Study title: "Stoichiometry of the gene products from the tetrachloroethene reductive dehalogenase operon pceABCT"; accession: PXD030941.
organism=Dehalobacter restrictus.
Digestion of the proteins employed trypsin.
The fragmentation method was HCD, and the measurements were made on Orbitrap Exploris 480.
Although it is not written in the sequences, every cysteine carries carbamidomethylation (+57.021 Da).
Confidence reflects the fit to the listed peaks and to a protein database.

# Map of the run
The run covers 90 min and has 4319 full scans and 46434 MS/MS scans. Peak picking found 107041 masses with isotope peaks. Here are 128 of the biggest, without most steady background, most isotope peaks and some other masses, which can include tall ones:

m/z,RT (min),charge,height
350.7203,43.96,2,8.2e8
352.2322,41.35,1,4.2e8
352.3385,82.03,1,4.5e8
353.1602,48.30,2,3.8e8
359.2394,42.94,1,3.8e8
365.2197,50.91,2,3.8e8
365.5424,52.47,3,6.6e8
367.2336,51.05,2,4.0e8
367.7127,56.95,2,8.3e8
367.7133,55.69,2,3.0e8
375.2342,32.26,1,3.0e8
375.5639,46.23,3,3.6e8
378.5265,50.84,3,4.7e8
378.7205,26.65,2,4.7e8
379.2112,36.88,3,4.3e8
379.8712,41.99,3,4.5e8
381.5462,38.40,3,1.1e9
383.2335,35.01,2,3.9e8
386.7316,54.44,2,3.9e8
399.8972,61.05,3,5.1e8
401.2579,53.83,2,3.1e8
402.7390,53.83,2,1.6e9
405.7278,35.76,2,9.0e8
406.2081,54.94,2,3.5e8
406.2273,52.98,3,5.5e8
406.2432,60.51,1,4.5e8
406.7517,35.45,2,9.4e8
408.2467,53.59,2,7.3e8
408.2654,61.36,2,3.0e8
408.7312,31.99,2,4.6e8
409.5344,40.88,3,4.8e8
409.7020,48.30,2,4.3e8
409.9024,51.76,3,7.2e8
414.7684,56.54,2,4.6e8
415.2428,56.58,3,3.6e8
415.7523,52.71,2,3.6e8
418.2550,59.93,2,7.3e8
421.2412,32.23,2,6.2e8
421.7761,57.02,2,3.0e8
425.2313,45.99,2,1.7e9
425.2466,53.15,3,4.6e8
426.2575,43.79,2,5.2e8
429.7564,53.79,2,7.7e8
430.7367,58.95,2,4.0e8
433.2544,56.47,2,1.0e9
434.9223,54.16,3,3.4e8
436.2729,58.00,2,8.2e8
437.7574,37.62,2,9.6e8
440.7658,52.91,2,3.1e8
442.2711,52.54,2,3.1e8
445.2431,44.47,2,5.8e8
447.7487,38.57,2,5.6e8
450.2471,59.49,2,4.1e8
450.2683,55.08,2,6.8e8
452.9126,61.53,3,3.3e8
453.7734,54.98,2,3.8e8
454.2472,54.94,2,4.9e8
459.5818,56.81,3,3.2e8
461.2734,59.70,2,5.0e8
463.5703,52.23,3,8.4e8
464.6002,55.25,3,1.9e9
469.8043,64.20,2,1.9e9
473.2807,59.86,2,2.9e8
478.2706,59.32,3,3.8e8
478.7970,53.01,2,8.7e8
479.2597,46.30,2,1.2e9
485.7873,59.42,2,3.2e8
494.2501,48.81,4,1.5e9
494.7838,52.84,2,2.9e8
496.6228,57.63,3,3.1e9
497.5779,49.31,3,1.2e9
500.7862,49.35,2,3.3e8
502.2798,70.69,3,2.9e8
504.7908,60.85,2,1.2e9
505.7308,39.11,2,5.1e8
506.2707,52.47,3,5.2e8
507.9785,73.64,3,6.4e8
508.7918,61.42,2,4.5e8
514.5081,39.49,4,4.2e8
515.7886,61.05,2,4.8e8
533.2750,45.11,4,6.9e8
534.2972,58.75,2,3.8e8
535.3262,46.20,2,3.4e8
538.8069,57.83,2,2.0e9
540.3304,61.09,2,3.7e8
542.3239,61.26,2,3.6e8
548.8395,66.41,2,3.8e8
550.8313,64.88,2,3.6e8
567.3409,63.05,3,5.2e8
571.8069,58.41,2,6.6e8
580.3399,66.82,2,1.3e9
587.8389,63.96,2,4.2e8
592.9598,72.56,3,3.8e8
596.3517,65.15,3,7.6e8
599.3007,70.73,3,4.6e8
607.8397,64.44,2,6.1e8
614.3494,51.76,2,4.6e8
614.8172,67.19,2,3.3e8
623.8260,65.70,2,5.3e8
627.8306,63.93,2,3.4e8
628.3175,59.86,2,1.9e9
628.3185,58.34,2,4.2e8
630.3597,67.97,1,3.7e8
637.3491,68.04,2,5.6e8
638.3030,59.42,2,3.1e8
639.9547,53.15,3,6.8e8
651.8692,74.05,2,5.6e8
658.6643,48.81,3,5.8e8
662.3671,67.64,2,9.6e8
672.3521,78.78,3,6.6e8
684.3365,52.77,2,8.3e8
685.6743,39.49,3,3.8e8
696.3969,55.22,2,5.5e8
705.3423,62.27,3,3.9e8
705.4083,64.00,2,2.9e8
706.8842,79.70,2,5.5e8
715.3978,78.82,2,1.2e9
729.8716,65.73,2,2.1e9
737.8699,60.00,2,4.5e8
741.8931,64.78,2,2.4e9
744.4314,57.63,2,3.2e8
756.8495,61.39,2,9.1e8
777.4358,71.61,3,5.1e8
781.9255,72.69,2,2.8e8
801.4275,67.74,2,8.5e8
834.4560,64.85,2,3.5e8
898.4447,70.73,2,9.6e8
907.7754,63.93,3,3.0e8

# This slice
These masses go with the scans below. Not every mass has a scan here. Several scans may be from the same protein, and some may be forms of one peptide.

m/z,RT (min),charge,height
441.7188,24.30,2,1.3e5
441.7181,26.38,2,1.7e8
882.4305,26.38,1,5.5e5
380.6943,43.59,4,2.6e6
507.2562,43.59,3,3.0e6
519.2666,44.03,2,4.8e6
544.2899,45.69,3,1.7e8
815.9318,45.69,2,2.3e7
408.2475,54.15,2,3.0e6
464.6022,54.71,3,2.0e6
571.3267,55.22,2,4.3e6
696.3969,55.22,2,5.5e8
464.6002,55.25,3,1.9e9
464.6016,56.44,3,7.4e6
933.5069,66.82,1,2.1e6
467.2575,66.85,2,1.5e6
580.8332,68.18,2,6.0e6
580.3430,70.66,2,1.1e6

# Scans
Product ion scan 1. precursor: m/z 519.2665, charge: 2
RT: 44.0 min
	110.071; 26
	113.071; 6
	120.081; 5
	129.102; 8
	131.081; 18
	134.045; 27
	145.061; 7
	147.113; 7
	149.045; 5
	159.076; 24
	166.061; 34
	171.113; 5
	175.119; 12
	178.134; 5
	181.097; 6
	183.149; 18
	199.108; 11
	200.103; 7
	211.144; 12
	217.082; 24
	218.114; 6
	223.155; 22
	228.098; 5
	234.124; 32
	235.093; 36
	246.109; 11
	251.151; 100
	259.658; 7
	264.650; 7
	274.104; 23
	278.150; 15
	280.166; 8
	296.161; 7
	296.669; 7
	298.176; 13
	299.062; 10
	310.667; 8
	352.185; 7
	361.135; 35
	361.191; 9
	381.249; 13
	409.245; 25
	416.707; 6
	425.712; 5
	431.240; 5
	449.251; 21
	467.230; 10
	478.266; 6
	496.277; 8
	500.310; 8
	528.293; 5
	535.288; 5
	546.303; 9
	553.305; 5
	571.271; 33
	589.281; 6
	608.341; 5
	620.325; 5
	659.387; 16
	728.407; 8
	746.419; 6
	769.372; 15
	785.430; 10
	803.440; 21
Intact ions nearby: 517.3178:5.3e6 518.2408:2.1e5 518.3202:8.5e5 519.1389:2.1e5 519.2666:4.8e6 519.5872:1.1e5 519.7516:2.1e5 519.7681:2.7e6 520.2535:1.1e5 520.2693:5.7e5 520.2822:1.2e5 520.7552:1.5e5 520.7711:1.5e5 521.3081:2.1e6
Interpreted peaks:
y1 +D	134.045
y2 +T	235.093
y6	589.281
b2 +LH	251.151
b4 +PT	449.251
b5 +P	546.303
b6 +I	659.387
b7 +S	746.419
b8 +G	803.440
y2-H2O	217.082
y3-H2O	274.104
y4-H2O	361.135
y6-H2O	571.271
y8-H2O	769.372
b4-H2O	431.240
b5-H2O	528.293
b5-H2O(2+)	264.650
b7-H2O	728.407
b8-H2O	785.430
a2	223.155
int. GT-CO	131.081
int. SG	145.061
int. GT	159.076
int. PT-CO	171.113
int. PT-H2O	181.097
int. PI-CO	183.149
int. PT	199.108
int. PI	211.144
int. SGT-H2O	228.098
int. SGT	246.109
int. PTP-H2O	278.150
int. PIS-H2O	280.166
int. PTP	296.161
int. PIS	298.176
int. PTPI	409.245
int. PTPIS	496.277
imm(H)	110.071
Top hit: LHPTPISGTD
Assignment confidence: confident, 99%
Other possibilities: none in contention

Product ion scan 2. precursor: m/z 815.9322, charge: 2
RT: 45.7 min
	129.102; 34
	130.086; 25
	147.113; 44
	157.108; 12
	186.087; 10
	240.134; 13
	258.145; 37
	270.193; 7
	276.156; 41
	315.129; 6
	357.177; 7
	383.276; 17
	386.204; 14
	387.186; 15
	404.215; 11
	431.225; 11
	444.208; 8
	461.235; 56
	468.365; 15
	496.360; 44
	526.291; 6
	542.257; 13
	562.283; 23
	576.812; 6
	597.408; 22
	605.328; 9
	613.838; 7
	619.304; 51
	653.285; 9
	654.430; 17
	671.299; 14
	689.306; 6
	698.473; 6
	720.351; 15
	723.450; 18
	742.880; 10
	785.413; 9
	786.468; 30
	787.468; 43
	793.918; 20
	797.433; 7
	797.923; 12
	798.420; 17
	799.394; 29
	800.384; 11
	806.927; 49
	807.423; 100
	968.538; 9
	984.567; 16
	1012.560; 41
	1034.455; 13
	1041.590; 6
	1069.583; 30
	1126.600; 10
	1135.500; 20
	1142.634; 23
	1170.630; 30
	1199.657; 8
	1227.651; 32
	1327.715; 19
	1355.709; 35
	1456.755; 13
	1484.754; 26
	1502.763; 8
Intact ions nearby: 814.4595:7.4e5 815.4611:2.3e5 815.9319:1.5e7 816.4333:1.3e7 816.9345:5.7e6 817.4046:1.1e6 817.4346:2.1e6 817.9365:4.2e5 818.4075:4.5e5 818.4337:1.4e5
Interpreted peaks:
y1 +K	147.113
y2 +E	276.156
y3 +Q	404.215
y4 +G	461.235
y5 +T	562.283
y6 +G	619.304
y7 +T	720.351
y10 +GCP	1034.455
y11 +T	1135.500
b2 +RI	270.193
b3 +L	383.276
b4 +I	496.360
b5 +T	597.408
b6 +G	654.430
b9 +CPT	1012.560
b10 +G	1069.583
b11 +T	1170.630
b12 +G	1227.651
b13 +Q	1355.709
b14 +E	1484.754
b14(2+)	742.880
y1-H2O	129.102
y1-NH3	130.086
y2-H2O	258.145
y3-H2O	386.204
y3-NH3	387.186
y4-NH3	444.208
y8-H2O	799.394
y8-NH3	800.384
y14-H2O	1456.755
b7-NH3	797.433
b10-H2O(2+)	526.291
b11-H2O(2+)	576.812
b12-H2O(2+)	605.328
a4	468.365
a9	984.567
a10	1041.590
a11	1142.634
a12	1199.657
a13	1327.715
parent-H2O(2+)	806.927
parent-NH3(2+)	807.423
int. GQ	186.087
int. GQE	315.129
int. PTGT	357.177
int. PTGTGQ	542.257
Top hit: RILITGCPTGTGQEK
Assignment confidence: confident, 99%
Other possibilities: none in contention

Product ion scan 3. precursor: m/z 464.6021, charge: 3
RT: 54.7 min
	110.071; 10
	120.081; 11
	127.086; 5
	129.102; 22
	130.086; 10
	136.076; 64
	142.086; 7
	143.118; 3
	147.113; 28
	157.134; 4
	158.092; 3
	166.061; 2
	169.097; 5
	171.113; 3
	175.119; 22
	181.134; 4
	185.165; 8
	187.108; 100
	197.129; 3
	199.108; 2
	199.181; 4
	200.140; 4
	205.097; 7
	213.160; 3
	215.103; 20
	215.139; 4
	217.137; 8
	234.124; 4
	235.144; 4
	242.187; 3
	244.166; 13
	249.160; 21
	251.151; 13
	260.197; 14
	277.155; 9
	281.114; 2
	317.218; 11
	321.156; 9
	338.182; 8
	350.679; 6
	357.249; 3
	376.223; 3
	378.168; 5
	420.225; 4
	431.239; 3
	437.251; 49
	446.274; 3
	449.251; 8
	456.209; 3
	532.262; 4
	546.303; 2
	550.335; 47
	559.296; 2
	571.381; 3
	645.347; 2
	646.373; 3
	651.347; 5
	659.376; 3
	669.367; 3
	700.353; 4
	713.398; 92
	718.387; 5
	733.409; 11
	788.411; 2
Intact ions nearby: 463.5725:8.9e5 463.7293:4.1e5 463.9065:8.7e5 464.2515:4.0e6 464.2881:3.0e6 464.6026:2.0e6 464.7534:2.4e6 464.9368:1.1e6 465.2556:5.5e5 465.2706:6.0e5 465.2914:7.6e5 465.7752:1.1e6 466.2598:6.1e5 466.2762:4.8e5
Relative to scan 1, this peptide measures about 354.27 Da heavier. The peaks in common include scan 1's b2, b4 and b5.
Interpreted peaks:
y1 +K	147.113
y2 +L	260.197
y6	646.373
y7 +S	733.409
b2 +LH	251.151
b4 +PT	449.251
b5 +P	546.303
y1-H2O	129.102
y1-NH3	130.086
y2-H2O	242.187
b4-H2O	431.239
imm(H)	110.071
Top hit: LHPTPISGTDLLK
Assignment confidence: fairly confident, 90%
Other possibilities: none in contention
Apparently also in the isolation window: DVYIVYR [z=2] - y1 175.119, b2 215.103, y2 338.182, b3 378.168, y3 437.251, y4 550.335, y5 713.398

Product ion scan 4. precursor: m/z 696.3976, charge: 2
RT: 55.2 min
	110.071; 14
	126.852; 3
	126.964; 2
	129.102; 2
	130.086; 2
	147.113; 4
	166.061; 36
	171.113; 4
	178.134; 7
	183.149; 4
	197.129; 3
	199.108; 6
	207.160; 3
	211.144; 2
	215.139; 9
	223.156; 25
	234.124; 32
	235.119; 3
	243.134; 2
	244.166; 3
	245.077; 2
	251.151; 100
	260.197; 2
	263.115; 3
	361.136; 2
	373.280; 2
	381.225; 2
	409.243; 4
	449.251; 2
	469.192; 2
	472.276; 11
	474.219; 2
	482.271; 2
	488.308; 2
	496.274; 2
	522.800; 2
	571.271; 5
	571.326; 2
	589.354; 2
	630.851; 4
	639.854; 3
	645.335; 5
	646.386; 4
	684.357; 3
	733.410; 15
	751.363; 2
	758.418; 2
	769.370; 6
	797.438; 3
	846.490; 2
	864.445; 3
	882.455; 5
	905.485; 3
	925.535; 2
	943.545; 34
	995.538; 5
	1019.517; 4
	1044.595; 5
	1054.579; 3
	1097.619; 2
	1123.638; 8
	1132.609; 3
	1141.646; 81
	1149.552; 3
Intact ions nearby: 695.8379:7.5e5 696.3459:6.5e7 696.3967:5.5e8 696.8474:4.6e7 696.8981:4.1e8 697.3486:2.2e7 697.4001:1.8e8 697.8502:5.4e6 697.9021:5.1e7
The same neutral mass as scan 3, at another charge and at about the same time. Recurring here: that scan's b2, b4, y1, y2 and y7.
Interpreted peaks:
y1 +K	147.113
y2 +L	260.197
y3 +L	373.280
y4 +D	488.308
y5 +T	589.354
y7 +SG	733.410
y8 +I	846.490
y9 +P	943.545
y9(2+)	472.276
y10 +T	1044.595
y10(2+)	522.800
y11 +P	1141.646
y11(2+)	571.326
y12(2+) +H	639.854
b2 +LH	251.151
b4 +PT	449.251
b10	1019.517
b11 +L	1132.609
y1-H2O	129.102
y1-NH3	130.086
y9-H2O	925.535
y11-H2O	1123.638
y12-H2O(2+)	630.851
a2	223.156
int. PT-CO	171.113
int. PI-CO	183.149
int. PT	199.108
int. PI	211.144
int. HP	235.119
int. SGTD	361.136
int. PTPI	409.243
int. PTPIS	496.274
int. PISGTD	571.271
imm(H)	110.071
Top hit: LHPTPISGTDLLK
Assignment confidence: confident, 99%
Other possibilities: none in contention

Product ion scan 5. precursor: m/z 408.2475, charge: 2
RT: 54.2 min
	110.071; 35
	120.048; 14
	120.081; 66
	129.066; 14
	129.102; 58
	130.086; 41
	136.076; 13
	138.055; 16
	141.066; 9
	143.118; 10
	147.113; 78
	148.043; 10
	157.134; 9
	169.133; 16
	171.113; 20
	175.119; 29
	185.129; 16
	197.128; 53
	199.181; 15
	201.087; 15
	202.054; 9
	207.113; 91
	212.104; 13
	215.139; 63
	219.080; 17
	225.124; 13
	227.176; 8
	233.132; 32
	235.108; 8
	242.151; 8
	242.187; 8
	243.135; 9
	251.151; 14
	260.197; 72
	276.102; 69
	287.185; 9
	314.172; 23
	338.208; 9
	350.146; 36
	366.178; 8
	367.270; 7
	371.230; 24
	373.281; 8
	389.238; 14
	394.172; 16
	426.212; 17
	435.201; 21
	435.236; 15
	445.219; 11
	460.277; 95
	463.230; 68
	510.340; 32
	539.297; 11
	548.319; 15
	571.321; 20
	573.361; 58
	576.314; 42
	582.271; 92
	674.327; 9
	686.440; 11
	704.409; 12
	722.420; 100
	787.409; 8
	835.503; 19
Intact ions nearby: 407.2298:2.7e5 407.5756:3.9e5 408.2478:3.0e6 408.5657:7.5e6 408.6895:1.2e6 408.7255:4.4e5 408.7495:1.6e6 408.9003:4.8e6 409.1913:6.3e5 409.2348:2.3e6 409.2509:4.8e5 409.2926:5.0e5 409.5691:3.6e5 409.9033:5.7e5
Interpreted peaks:
y1 +K	147.113
y2 +L	260.197
y3 +E	389.238
y4 +A	460.277
y5 +I	573.361
y5(2+)	287.185
y6 +L	686.440
b2 +EL	243.135
y1-H2O	129.102
y1-NH3	130.086
y2-H2O	242.187
y3-H2O	371.230
b2-H2O	225.124
b3-H2O	338.208
a2	215.139
int. IAE	314.172
Top hit: ELIAELK
Assignment confidence: fairly confident, 95%
Other possibilities: none in contention
Apparently also in the isolation window: IGAM[+15.9949]IPDHLIK [z=3] - b2 171.113, b3 242.151, y3 373.281, y4 510.340, y6 722.420, y7 835.503

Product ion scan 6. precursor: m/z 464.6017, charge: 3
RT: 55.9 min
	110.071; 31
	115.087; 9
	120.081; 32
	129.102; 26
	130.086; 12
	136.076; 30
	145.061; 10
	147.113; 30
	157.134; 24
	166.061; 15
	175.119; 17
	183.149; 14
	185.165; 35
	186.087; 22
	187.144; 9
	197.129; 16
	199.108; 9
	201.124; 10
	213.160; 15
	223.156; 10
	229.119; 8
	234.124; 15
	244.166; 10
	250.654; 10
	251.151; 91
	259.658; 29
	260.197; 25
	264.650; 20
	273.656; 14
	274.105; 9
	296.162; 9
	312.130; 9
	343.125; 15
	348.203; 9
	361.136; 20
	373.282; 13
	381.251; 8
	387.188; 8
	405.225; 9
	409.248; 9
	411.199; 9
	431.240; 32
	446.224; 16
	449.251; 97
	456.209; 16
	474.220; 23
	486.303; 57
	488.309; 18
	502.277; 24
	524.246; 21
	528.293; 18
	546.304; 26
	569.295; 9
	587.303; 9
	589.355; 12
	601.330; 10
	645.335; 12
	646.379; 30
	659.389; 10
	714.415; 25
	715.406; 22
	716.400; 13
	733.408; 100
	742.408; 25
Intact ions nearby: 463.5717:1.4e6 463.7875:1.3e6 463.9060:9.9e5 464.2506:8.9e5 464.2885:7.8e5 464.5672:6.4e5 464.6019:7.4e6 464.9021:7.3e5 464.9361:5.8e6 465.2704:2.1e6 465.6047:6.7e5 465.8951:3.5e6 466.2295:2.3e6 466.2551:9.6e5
The same precursor as scan 3. Shared peaks include scan 3's b2, b4, b5, y1, y2, y6 and y7.
Interpreted peaks:
y1 +K	147.113
y2 +L	260.197
y3 +L	373.282
y3(2+)	187.144
y4 +D	488.309
y5 +T	589.355
y6 +G	646.379
y7 +S	733.408
b2 +LH	251.151
b3 +P	348.203
b4 +T	449.251
b5 +P	546.304
b5(2+)	273.656
b6 +I	659.389
y1-H2O	129.102
y1-NH3	130.086
y7-H2O	715.406
b4-H2O	431.240
b5-H2O	528.293
b5-H2O(2+)	264.650
a2	223.156
int. SG	145.061
int. PT	199.108
int. IS	201.124
int. DL	229.119
int. GTD	274.105
int. PTP	296.162
int. SGTD	361.136
int. GTDL	387.188
int. PTPI	409.248
imm(H)	110.071
Top hit: LHPTPISGTDLLK
Assignment confidence: confident, 99%
Other possibilities: none in contention

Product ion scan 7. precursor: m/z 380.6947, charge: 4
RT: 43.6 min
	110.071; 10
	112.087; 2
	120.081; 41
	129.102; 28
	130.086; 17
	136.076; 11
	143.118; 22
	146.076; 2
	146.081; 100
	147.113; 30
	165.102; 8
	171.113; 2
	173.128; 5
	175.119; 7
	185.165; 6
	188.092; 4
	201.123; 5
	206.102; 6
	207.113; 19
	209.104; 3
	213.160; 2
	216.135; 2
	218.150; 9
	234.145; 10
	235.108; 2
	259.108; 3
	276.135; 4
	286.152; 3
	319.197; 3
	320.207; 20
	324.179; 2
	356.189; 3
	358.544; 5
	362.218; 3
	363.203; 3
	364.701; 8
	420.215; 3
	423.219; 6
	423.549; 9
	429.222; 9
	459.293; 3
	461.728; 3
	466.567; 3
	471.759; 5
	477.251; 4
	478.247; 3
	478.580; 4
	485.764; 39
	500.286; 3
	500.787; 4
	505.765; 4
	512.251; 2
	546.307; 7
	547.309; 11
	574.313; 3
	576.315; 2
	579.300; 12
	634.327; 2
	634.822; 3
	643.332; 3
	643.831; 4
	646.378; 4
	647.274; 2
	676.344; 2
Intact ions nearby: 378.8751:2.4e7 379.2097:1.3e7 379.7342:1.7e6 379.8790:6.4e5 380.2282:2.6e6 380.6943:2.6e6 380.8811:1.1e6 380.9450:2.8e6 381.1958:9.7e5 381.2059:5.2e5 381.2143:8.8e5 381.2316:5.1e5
Interpreted peaks:
y1 +K	147.113
y2 +A	218.150
y3 +T	319.197
y8(2+)	505.765
y9(2+) +F	579.300
y10(2+) +Q	643.332
y10(3+)	429.222
y11(3+) +F	478.247
b2 +SF	235.108
y1-H2O	129.102
y1-NH3	130.086
y2-NH3	201.123
y10-H2O(2+)	634.327
y10-NH3(2+)	634.822
a2	207.113
imm(R-NH3)	112.087
imm(F)	120.081
imm(Y)	136.076
y11(3+) M+1	478.580
y10(2+) M+1	643.831
Top hit: SFQFKRDEYTAK
Assignment confidence: fairly confident, 90%
Other possibilities: none in contention

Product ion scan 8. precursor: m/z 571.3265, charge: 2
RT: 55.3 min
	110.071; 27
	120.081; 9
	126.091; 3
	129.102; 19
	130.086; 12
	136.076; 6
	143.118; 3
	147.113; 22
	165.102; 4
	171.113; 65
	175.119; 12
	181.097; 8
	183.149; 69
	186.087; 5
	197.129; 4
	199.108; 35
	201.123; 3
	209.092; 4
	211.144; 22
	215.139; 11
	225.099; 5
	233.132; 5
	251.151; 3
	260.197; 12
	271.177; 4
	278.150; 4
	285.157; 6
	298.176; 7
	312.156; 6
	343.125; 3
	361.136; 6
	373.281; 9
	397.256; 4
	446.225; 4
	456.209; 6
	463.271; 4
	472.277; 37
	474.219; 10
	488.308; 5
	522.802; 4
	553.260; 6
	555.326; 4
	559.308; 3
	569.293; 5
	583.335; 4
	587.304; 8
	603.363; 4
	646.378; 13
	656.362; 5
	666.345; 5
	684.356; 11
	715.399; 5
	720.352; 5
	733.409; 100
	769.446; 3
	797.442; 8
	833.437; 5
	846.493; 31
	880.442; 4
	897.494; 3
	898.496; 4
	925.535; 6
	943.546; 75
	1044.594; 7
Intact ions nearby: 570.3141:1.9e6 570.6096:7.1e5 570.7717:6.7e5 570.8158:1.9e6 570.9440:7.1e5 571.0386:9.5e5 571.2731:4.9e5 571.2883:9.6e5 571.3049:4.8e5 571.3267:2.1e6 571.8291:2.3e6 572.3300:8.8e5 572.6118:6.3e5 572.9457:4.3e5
Compared with scan 4, this peptide measures about 250.14 Da lighter. The two peak together, so the shorter may have broken off the longer in the ion source. Recurring here: scan 4's y3, y4, y7, y8, y9, y9(2+), y10 and y10(2+). Moved by the same mass: that scan's b4 to 199.108 (b2 here).
Interpreted peaks:
y1 +K	147.113
y2 +L	260.197
y3 +L	373.281
y4 +D	488.308
y6 +GT	646.378
y7 +S	733.409
y8 +I	846.493
y9 +P	943.546
y9(2+)	472.277
y10 +T	1044.594
y10(2+)	522.802
b2 +PT	199.108
y1-H2O	129.102
y1-NH3	130.086
y7-H2O	715.399
y9-H2O	925.535
y9-H2O(2+)	463.271
b2-H2O	181.097
b3-H2O	278.150
a2	171.113
int. PI-CO	183.149
int. IS	201.123
int. PI	211.144
int. PIS	298.176
int. SGTD	361.136
Top hit: PTPISGTDLLK
Assignment confidence: confident, 99%
Other possibilities: none in contention

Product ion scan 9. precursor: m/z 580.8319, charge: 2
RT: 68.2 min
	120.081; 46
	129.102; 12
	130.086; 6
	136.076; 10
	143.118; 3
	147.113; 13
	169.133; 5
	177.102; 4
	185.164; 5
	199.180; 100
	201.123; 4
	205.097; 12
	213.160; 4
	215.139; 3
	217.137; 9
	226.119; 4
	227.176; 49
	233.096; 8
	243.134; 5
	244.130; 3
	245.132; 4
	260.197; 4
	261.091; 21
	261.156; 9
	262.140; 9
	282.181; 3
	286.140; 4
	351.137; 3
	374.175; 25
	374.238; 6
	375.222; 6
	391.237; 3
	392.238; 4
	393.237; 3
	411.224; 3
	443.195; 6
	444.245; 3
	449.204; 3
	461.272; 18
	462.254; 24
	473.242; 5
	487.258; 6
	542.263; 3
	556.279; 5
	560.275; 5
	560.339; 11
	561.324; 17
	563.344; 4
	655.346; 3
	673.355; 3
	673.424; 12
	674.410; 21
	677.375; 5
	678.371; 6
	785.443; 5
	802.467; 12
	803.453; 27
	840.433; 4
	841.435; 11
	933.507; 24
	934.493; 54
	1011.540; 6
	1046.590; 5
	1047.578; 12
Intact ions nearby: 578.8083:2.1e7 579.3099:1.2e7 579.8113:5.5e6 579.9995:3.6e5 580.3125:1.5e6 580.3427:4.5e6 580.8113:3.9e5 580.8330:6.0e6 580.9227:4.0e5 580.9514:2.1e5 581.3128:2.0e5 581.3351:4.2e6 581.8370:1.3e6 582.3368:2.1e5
Interpreted peaks:
y1 +K	147.113
y2 +N[+0.9840]	262.140
y3 +L	375.222
y4 +S	462.254
y5 +V	561.324
y6 +L	674.410
y7 +E	803.453
y8 +M	934.493
y9 +L	1047.578
b2 +LL	227.176
b4 +ME	487.258
y1-H2O	129.102
y1-NH3	130.086
y2-H2O	244.130
y4-H2O	444.245
y7-H2O	785.443
a2	199.180
int. LV-CO	185.164
int. SL	201.123
int. LV	213.160
int. EL-CO	215.139
int. LM-CO	217.137
int. ME-CO	233.096
int. EL	243.134
int. LM	245.132
int. ME	261.091
int. LME	374.175
int. MELV	473.242
Top hit: LLMELVSLN[+0.9840]K
Assignment confidence: fairly confident, 95%
Other possibilities: none in contention

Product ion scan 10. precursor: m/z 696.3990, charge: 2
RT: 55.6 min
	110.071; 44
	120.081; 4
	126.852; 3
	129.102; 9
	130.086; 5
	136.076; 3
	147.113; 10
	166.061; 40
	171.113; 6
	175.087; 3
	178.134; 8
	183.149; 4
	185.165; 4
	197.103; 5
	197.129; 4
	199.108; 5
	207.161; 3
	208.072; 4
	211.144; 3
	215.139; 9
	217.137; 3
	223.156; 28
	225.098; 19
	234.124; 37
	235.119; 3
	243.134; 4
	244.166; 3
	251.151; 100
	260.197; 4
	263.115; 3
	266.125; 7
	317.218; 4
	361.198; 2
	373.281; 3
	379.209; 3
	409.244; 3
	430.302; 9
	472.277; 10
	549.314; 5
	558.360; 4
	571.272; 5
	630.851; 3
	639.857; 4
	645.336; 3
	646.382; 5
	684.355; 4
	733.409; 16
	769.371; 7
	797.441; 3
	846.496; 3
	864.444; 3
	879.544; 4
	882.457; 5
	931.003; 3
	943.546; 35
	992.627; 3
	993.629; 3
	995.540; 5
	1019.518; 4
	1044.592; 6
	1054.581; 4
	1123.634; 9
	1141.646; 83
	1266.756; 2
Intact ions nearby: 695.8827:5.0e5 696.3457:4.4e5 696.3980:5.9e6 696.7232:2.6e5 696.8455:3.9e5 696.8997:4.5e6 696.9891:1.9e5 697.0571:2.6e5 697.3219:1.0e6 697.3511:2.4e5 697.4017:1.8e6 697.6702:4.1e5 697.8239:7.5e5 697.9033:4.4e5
The same neutral mass as scan 6, at another charge and at about the same time. Shared peaks include scan 6's b2, y1, y2, y3, y6 and y7.
Interpreted peaks:
y1 +K	147.113
y2 +L	260.197
y3 +L	373.281
y6 +GTD	646.382
y7 +S	733.409
y8 +I	846.496
y9 +P	943.546
y9(2+)	472.277
y10 +T	1044.592
y11 +P	1141.646
y12(2+) +H	639.857
b2 +LH	251.151
b10	1019.518
y1-H2O	129.102
y1-NH3	130.086
y11-H2O	1123.634
y12-H2O(2+)	630.851
a2	223.156
int. PT-CO	171.113
int. PI-CO	183.149
int. PT	199.108
int. PI	211.144
int. HP	235.119
int. PTPI	409.244
int. PISGTD	571.272
imm(H)	110.071
Top hit: LHPTPISGTDLLK
Assignment confidence: confident, 99%
Other possibilities: none in contention

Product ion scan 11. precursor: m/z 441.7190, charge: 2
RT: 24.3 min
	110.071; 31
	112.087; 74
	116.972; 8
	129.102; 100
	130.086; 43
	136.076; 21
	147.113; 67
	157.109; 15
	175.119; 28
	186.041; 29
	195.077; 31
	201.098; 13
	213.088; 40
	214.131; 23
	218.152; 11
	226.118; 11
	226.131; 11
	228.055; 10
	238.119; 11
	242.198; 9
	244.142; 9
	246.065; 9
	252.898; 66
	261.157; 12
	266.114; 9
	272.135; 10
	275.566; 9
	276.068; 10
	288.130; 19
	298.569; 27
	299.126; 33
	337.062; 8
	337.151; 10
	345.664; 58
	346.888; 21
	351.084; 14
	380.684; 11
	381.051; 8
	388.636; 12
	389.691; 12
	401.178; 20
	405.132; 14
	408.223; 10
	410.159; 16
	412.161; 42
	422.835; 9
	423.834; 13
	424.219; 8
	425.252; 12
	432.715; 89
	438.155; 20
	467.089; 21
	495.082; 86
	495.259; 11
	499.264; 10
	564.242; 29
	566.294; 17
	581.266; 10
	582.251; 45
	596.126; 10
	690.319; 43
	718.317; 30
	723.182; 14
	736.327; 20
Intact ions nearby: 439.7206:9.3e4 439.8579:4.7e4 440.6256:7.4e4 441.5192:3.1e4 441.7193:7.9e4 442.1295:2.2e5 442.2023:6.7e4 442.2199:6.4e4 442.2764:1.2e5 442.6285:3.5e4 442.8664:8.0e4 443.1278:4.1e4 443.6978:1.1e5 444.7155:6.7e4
Interpreted peaks:
y1 +K	147.113
y2 +A	218.152
b2 +RD	272.135
b3 +E	401.178
b4 +Y	564.242
b6 +TA	736.327
y1-H2O	129.102
y1-NH3	130.086
b6-H2O	718.317
a2	244.142
parent-H2O(2+)	432.715
imm(R-NH3)	112.087
imm(Y)	136.076
Top hit: RDEYTAK
Assignment confidence: fairly confident, 95%
Other possibilities: none in contention

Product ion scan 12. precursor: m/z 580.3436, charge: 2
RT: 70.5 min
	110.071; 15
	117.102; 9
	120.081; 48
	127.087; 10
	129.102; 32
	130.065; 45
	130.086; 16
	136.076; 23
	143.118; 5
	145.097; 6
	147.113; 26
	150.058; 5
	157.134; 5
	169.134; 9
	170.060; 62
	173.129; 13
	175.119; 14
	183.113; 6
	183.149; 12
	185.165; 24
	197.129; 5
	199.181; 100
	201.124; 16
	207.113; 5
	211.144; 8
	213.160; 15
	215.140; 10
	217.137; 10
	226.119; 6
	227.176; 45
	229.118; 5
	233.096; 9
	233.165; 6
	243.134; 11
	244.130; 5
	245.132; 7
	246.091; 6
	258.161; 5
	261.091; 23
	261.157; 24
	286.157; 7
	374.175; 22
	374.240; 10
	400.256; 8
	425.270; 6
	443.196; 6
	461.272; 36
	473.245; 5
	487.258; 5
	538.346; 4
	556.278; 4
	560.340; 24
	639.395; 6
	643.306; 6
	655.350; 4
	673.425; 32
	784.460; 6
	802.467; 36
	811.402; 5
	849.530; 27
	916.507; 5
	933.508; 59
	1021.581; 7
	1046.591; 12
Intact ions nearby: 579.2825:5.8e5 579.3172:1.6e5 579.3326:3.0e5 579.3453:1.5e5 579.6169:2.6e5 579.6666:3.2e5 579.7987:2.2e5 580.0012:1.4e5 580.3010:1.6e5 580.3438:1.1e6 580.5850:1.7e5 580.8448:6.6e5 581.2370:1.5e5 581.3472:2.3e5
Relative to scan 9, the neutral mass is about 0.98 Da lighter. Recurring here: scan 9's b2, b4 and y1. Moved by the same mass: scan 9's y2 to 261.157, y3 to 374.240, y4 to 461.272, y5 to 560.340, y6 to 673.425.
Interpreted peaks:
y1 +K	147.113
y2 +N	261.157
y3 +L	374.240
y4 +S	461.272
y5 +V	560.340
y6 +L	673.425
y7 +E	802.467
y8 +M	933.508
y9 +L	1046.591
b2 +LL	227.176
b4 +ME	487.258
y1-H2O	129.102
y1-NH3	130.086
y2-NH3	244.130
y7-H2O	784.460
a2	199.181
int. SL-CO	173.129
int. SL-H2O	183.113
int. LV-CO	185.165
int. SL	201.124
int. LV	213.160
int. EL-CO	215.140
int. LM-CO	217.137
int. ME-CO	233.096
int. EL	243.134
int. LM	245.132
int. ME	261.091
int. LME	374.175
int. MELV	473.245
Top hit: LLMELVSLNK
Assignment confidence: confident, 99%
Other possibilities: none in contention

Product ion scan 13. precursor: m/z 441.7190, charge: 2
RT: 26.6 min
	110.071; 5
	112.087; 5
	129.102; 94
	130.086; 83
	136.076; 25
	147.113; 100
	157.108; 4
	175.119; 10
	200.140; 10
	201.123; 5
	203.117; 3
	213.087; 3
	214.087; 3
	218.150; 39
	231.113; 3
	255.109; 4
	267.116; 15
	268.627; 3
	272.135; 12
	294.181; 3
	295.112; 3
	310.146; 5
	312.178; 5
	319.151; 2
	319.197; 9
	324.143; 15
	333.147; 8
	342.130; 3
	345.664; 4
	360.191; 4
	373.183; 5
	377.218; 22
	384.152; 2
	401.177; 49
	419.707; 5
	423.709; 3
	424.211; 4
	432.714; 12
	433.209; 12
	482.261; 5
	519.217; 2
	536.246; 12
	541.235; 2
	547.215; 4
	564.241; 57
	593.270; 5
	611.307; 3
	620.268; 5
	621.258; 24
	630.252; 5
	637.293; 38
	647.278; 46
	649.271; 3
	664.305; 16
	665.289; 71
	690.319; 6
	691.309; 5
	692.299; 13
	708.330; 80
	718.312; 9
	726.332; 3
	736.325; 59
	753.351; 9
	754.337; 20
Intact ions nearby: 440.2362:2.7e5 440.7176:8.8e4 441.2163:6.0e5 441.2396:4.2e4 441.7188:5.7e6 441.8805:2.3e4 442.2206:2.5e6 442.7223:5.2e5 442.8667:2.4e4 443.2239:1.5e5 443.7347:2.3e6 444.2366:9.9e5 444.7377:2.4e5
Same precursor as scan 11, but 2 min later. Shared peaks include scan 11's b2, b3, b4, b6, y1 and y2.
Interpreted peaks:
y1 +K	147.113
y2 +A	218.150
y3 +T	319.197
y4 +Y	482.261
y5 +E	611.307
y6 +D	726.332
b2 +RD	272.135
b3 +E	401.177
b4 +Y	564.241
b5 +T	665.289
b5(2+)	333.147
b6 +A	736.325
y1-H2O	129.102
y1-NH3	130.086
y2-H2O	200.140
y2-NH3	201.123
b2-NH3	255.109
b3-NH3	384.152
b4-NH3	547.215
b5-H2O	647.278
b5-H2O(2+)	324.143
b6-H2O	718.312
a3	373.183
a4	536.246
a5	637.293
a6	708.330
parent-H2O(2+)	432.714
parent-NH3(2+)	433.209
imm(R-NH3)	112.087
imm(Y)	136.076
Top hit: RDEYTAK
Assignment confidence: confident, 99%
Other possibilities: none in contention

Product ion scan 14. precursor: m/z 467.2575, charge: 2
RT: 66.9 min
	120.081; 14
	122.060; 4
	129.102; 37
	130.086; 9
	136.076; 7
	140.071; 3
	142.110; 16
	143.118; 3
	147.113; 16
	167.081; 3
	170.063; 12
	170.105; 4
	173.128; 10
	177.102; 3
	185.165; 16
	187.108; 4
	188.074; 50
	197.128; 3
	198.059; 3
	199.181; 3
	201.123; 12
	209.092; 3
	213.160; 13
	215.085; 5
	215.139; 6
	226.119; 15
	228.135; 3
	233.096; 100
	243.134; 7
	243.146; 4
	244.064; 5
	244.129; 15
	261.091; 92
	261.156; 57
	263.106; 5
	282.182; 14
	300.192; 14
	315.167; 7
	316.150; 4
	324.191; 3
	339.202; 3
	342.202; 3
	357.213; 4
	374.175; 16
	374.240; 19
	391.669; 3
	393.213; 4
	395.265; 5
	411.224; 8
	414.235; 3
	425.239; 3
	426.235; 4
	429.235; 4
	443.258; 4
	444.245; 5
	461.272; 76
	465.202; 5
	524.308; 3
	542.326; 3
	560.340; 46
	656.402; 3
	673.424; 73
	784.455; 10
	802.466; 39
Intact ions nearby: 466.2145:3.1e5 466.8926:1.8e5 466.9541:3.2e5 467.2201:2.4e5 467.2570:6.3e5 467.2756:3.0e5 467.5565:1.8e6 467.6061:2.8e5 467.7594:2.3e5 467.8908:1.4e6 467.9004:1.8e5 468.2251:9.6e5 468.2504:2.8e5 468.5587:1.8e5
Against scan 12, this peptide measures about 226.17 Da lighter. Recurring here: that scan's y1, y2, y3, y4, y5, y6 and y7. Shifted by that mass: scan 12's b4 to 261.091 (b2 here).
Interpreted peaks:
y1 +K	147.113
y2 +N	261.156
y3 +L	374.240
y4 +S	461.272
y5 +V	560.340
y6 +L	673.424
y7 +E	802.466
b2 +ME	261.091
b3 +L	374.175
y1-H2O	129.102
y1-NH3	130.086
y2-H2O	243.146
y2-NH3	244.129
y3-NH3	357.213
y4-H2O	443.258
y4-NH3	444.245
y5-H2O	542.326
y6-NH3	656.402
y7-H2O	784.455
a2	233.096
int. SL-CO	173.128
int. LV-CO	185.165
int. VS	187.108
int. SL	201.123
int. LV	213.160
int. EL-CO	215.139
int. LN	228.135
int. EL	243.134
int. LVS-H2O	282.182
int. LVS	300.192
int. SLN	315.167
int. ELV-H2O	324.191
int. ELV	342.202
int. VSLN	414.235
int. ELVS	429.235
Top hit: MELVSLNK
Assignment confidence: confident, 99%
Other possibilities: none in contention

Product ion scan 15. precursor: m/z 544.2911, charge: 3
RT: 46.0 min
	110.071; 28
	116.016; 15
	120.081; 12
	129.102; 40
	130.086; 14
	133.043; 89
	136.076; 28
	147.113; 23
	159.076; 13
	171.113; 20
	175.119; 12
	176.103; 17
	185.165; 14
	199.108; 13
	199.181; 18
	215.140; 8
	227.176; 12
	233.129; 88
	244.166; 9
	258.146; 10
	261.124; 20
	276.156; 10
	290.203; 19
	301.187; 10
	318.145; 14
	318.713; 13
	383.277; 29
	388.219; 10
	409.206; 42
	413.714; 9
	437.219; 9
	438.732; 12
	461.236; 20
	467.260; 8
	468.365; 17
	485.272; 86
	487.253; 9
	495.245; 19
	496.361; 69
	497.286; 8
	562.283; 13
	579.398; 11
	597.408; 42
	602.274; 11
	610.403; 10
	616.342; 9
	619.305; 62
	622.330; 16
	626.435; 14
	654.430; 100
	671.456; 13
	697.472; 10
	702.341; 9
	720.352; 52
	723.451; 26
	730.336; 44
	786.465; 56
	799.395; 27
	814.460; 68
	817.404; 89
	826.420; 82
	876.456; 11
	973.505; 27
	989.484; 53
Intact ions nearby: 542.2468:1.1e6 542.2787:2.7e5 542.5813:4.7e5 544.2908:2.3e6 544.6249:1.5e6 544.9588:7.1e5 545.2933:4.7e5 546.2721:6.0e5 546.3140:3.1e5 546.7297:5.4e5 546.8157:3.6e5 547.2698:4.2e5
The same neutral mass as scan 2, in a different charge state and at about the same time. Shared peaks include scan 2's b5, b6, y1, y2, y4, y5, y6 and y7.
Interpreted peaks:
y1 +K	147.113
y2 +E	276.156
y4 +GQ	461.236
y5 +T	562.283
y6 +G	619.305
y7 +T	720.352
y8 +P	817.404
y8(2+)	409.206
b3 +RIL	383.277
b4 +I	496.361
b5 +T	597.408
b6 +G	654.430
b7 +C	814.460
y1-H2O	129.102
y1-NH3	130.086
y2-H2O	258.146
y6-NH3	602.274
y7-H2O	702.341
y8-H2O	799.395
b5-H2O	579.398
b5-H2O(2+)	290.203
b6-H2O(2+)	318.713
a4	468.365
a6	626.435
a7	786.465
int. TG	159.076
int. PT-CO	171.113
int. PT	199.108
int. IL-CO	199.181
int. IT	215.140
int. IL	227.176
imm(C(cam))	133.043
Top hit: RILITGCPTGTGQEK
Assignment confidence: confident, 99%
Other possibilities: none in contention

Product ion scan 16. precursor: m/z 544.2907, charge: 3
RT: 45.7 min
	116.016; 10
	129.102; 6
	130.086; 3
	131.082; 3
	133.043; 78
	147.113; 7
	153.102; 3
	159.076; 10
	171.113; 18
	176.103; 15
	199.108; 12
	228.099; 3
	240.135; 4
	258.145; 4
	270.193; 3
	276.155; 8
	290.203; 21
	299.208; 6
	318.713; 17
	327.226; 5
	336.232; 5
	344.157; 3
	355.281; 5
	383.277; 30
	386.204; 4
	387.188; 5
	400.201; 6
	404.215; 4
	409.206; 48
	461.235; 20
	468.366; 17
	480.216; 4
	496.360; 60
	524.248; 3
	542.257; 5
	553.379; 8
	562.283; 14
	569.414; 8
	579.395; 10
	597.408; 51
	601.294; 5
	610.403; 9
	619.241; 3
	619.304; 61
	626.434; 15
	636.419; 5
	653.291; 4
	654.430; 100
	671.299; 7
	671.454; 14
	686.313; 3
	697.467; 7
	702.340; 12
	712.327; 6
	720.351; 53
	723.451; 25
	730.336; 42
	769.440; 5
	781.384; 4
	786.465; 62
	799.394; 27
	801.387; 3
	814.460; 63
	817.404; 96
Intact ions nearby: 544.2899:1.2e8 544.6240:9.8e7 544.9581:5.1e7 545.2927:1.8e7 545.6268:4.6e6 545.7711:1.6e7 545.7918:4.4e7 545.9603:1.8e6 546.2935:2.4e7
Same neutral mass as scan 2, at another charge and at about the same time. The peaks in common include that scan's b6, y1, y2, y3, y4, y5, y6 and y7.
Interpreted peaks:
y1 +K	147.113
y2 +E	276.155
y3 +Q	404.215
y4 +G	461.235
y5 +T	562.283
y6 +G	619.304
y7 +T	720.351
y8 +P	817.404
y8(2+)	409.206
b2 +RI	270.193
b3 +L	383.277
b4 +I	496.360
b5 +T	597.408
b5(2+)	299.208
b6 +G	654.430
b7 +C	814.460
y1-H2O	129.102
y1-NH3	130.086
y2-H2O	258.145
y3-H2O	386.204
y3-NH3	387.188
y6-H2O	601.294
y7-H2O	702.340
y8-H2O	799.394
y8-H2O(2+)	400.201
y9-H2O(2+)	480.216
b5-H2O	579.395
b5-H2O(2+)	290.203
b6-H2O	636.419
b6-H2O(2+)	318.713
a3	355.281
a4	468.366
a5	569.414
a6	626.434
a7	786.465
int. TG-CO	131.082
int. TG	159.076
int. PT-CO	171.113
int. PT	199.108
int. GTGQ	344.157
int. PTGTGQ	542.257
imm(C(cam))	133.043
Top hit: RILITGCPTGTGQEK
Assignment confidence: confident, 99%
Other possibilities: none in contention

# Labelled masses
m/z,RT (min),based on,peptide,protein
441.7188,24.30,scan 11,RDEYTAK,2-hydroxyacyl-CoA dehydratase (A0A857DJ96)
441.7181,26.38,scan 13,RDEYTAK,2-hydroxyacyl-CoA dehydratase (A0A857DJ96)
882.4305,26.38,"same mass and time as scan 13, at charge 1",RDEYTAK,2-hydroxyacyl-CoA dehydratase (A0A857DJ96)
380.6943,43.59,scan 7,SFQFKRDEYTAK,2-hydroxyacyl-CoA dehydratase (A0A857DJ96)
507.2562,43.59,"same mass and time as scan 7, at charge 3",SFQFKRDEYTAK,2-hydroxyacyl-CoA dehydratase (A0A857DJ96)
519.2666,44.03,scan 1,LHPTPISGTD,2-hydroxyacyl-CoA dehydratase (A0A857DJ96)
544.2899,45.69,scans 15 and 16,RILITGCPTGTGQEK,2-hydroxyacyl-CoA dehydratase (A0A857DJ96)
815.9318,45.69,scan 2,RILITGCPTGTGQEK,2-hydroxyacyl-CoA dehydratase (A0A857DJ96)
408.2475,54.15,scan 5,ELIAELK,2-hydroxyacyl-CoA dehydratase (A0A857DJ96)
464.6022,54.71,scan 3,LHPTPISGTDLLK,2-hydroxyacyl-CoA dehydratase (A0A857DJ96)
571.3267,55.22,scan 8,PTPISGTDLLK,2-hydroxyacyl-CoA dehydratase (A0A857DJ96)
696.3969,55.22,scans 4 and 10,LHPTPISGTDLLK,2-hydroxyacyl-CoA dehydratase (A0A857DJ96)
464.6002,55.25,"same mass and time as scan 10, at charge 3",LHPTPISGTDLLK,2-hydroxyacyl-CoA dehydratase (A0A857DJ96)
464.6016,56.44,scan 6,LHPTPISGTDLLK,2-hydroxyacyl-CoA dehydratase (A0A857DJ96)
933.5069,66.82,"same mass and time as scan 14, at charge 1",MELVSLNK,2-hydroxyacyl-CoA dehydratase (A0A857DJ96)
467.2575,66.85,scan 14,MELVSLNK,2-hydroxyacyl-CoA dehydratase (A0A857DJ96)
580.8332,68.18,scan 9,LLMELVSLN[+0.9840]K,2-hydroxyacyl-CoA dehydratase (A0A857DJ96)
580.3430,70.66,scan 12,LLMELVSLNK,2-hydroxyacyl-CoA dehydratase (A0A857DJ96)

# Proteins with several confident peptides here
- Scans 1, 2, 3, 4, 5, 6, 7, 8, 9, 10, 11, 12, 13, 14, 15 and 16: 9 peptides of 2-hydroxyacyl-CoA dehydratase (GQ588_12615, A0A857DJ96). These scans cover residues 174-196, 202-213, 216-222 and 238-252 of its 380 residues.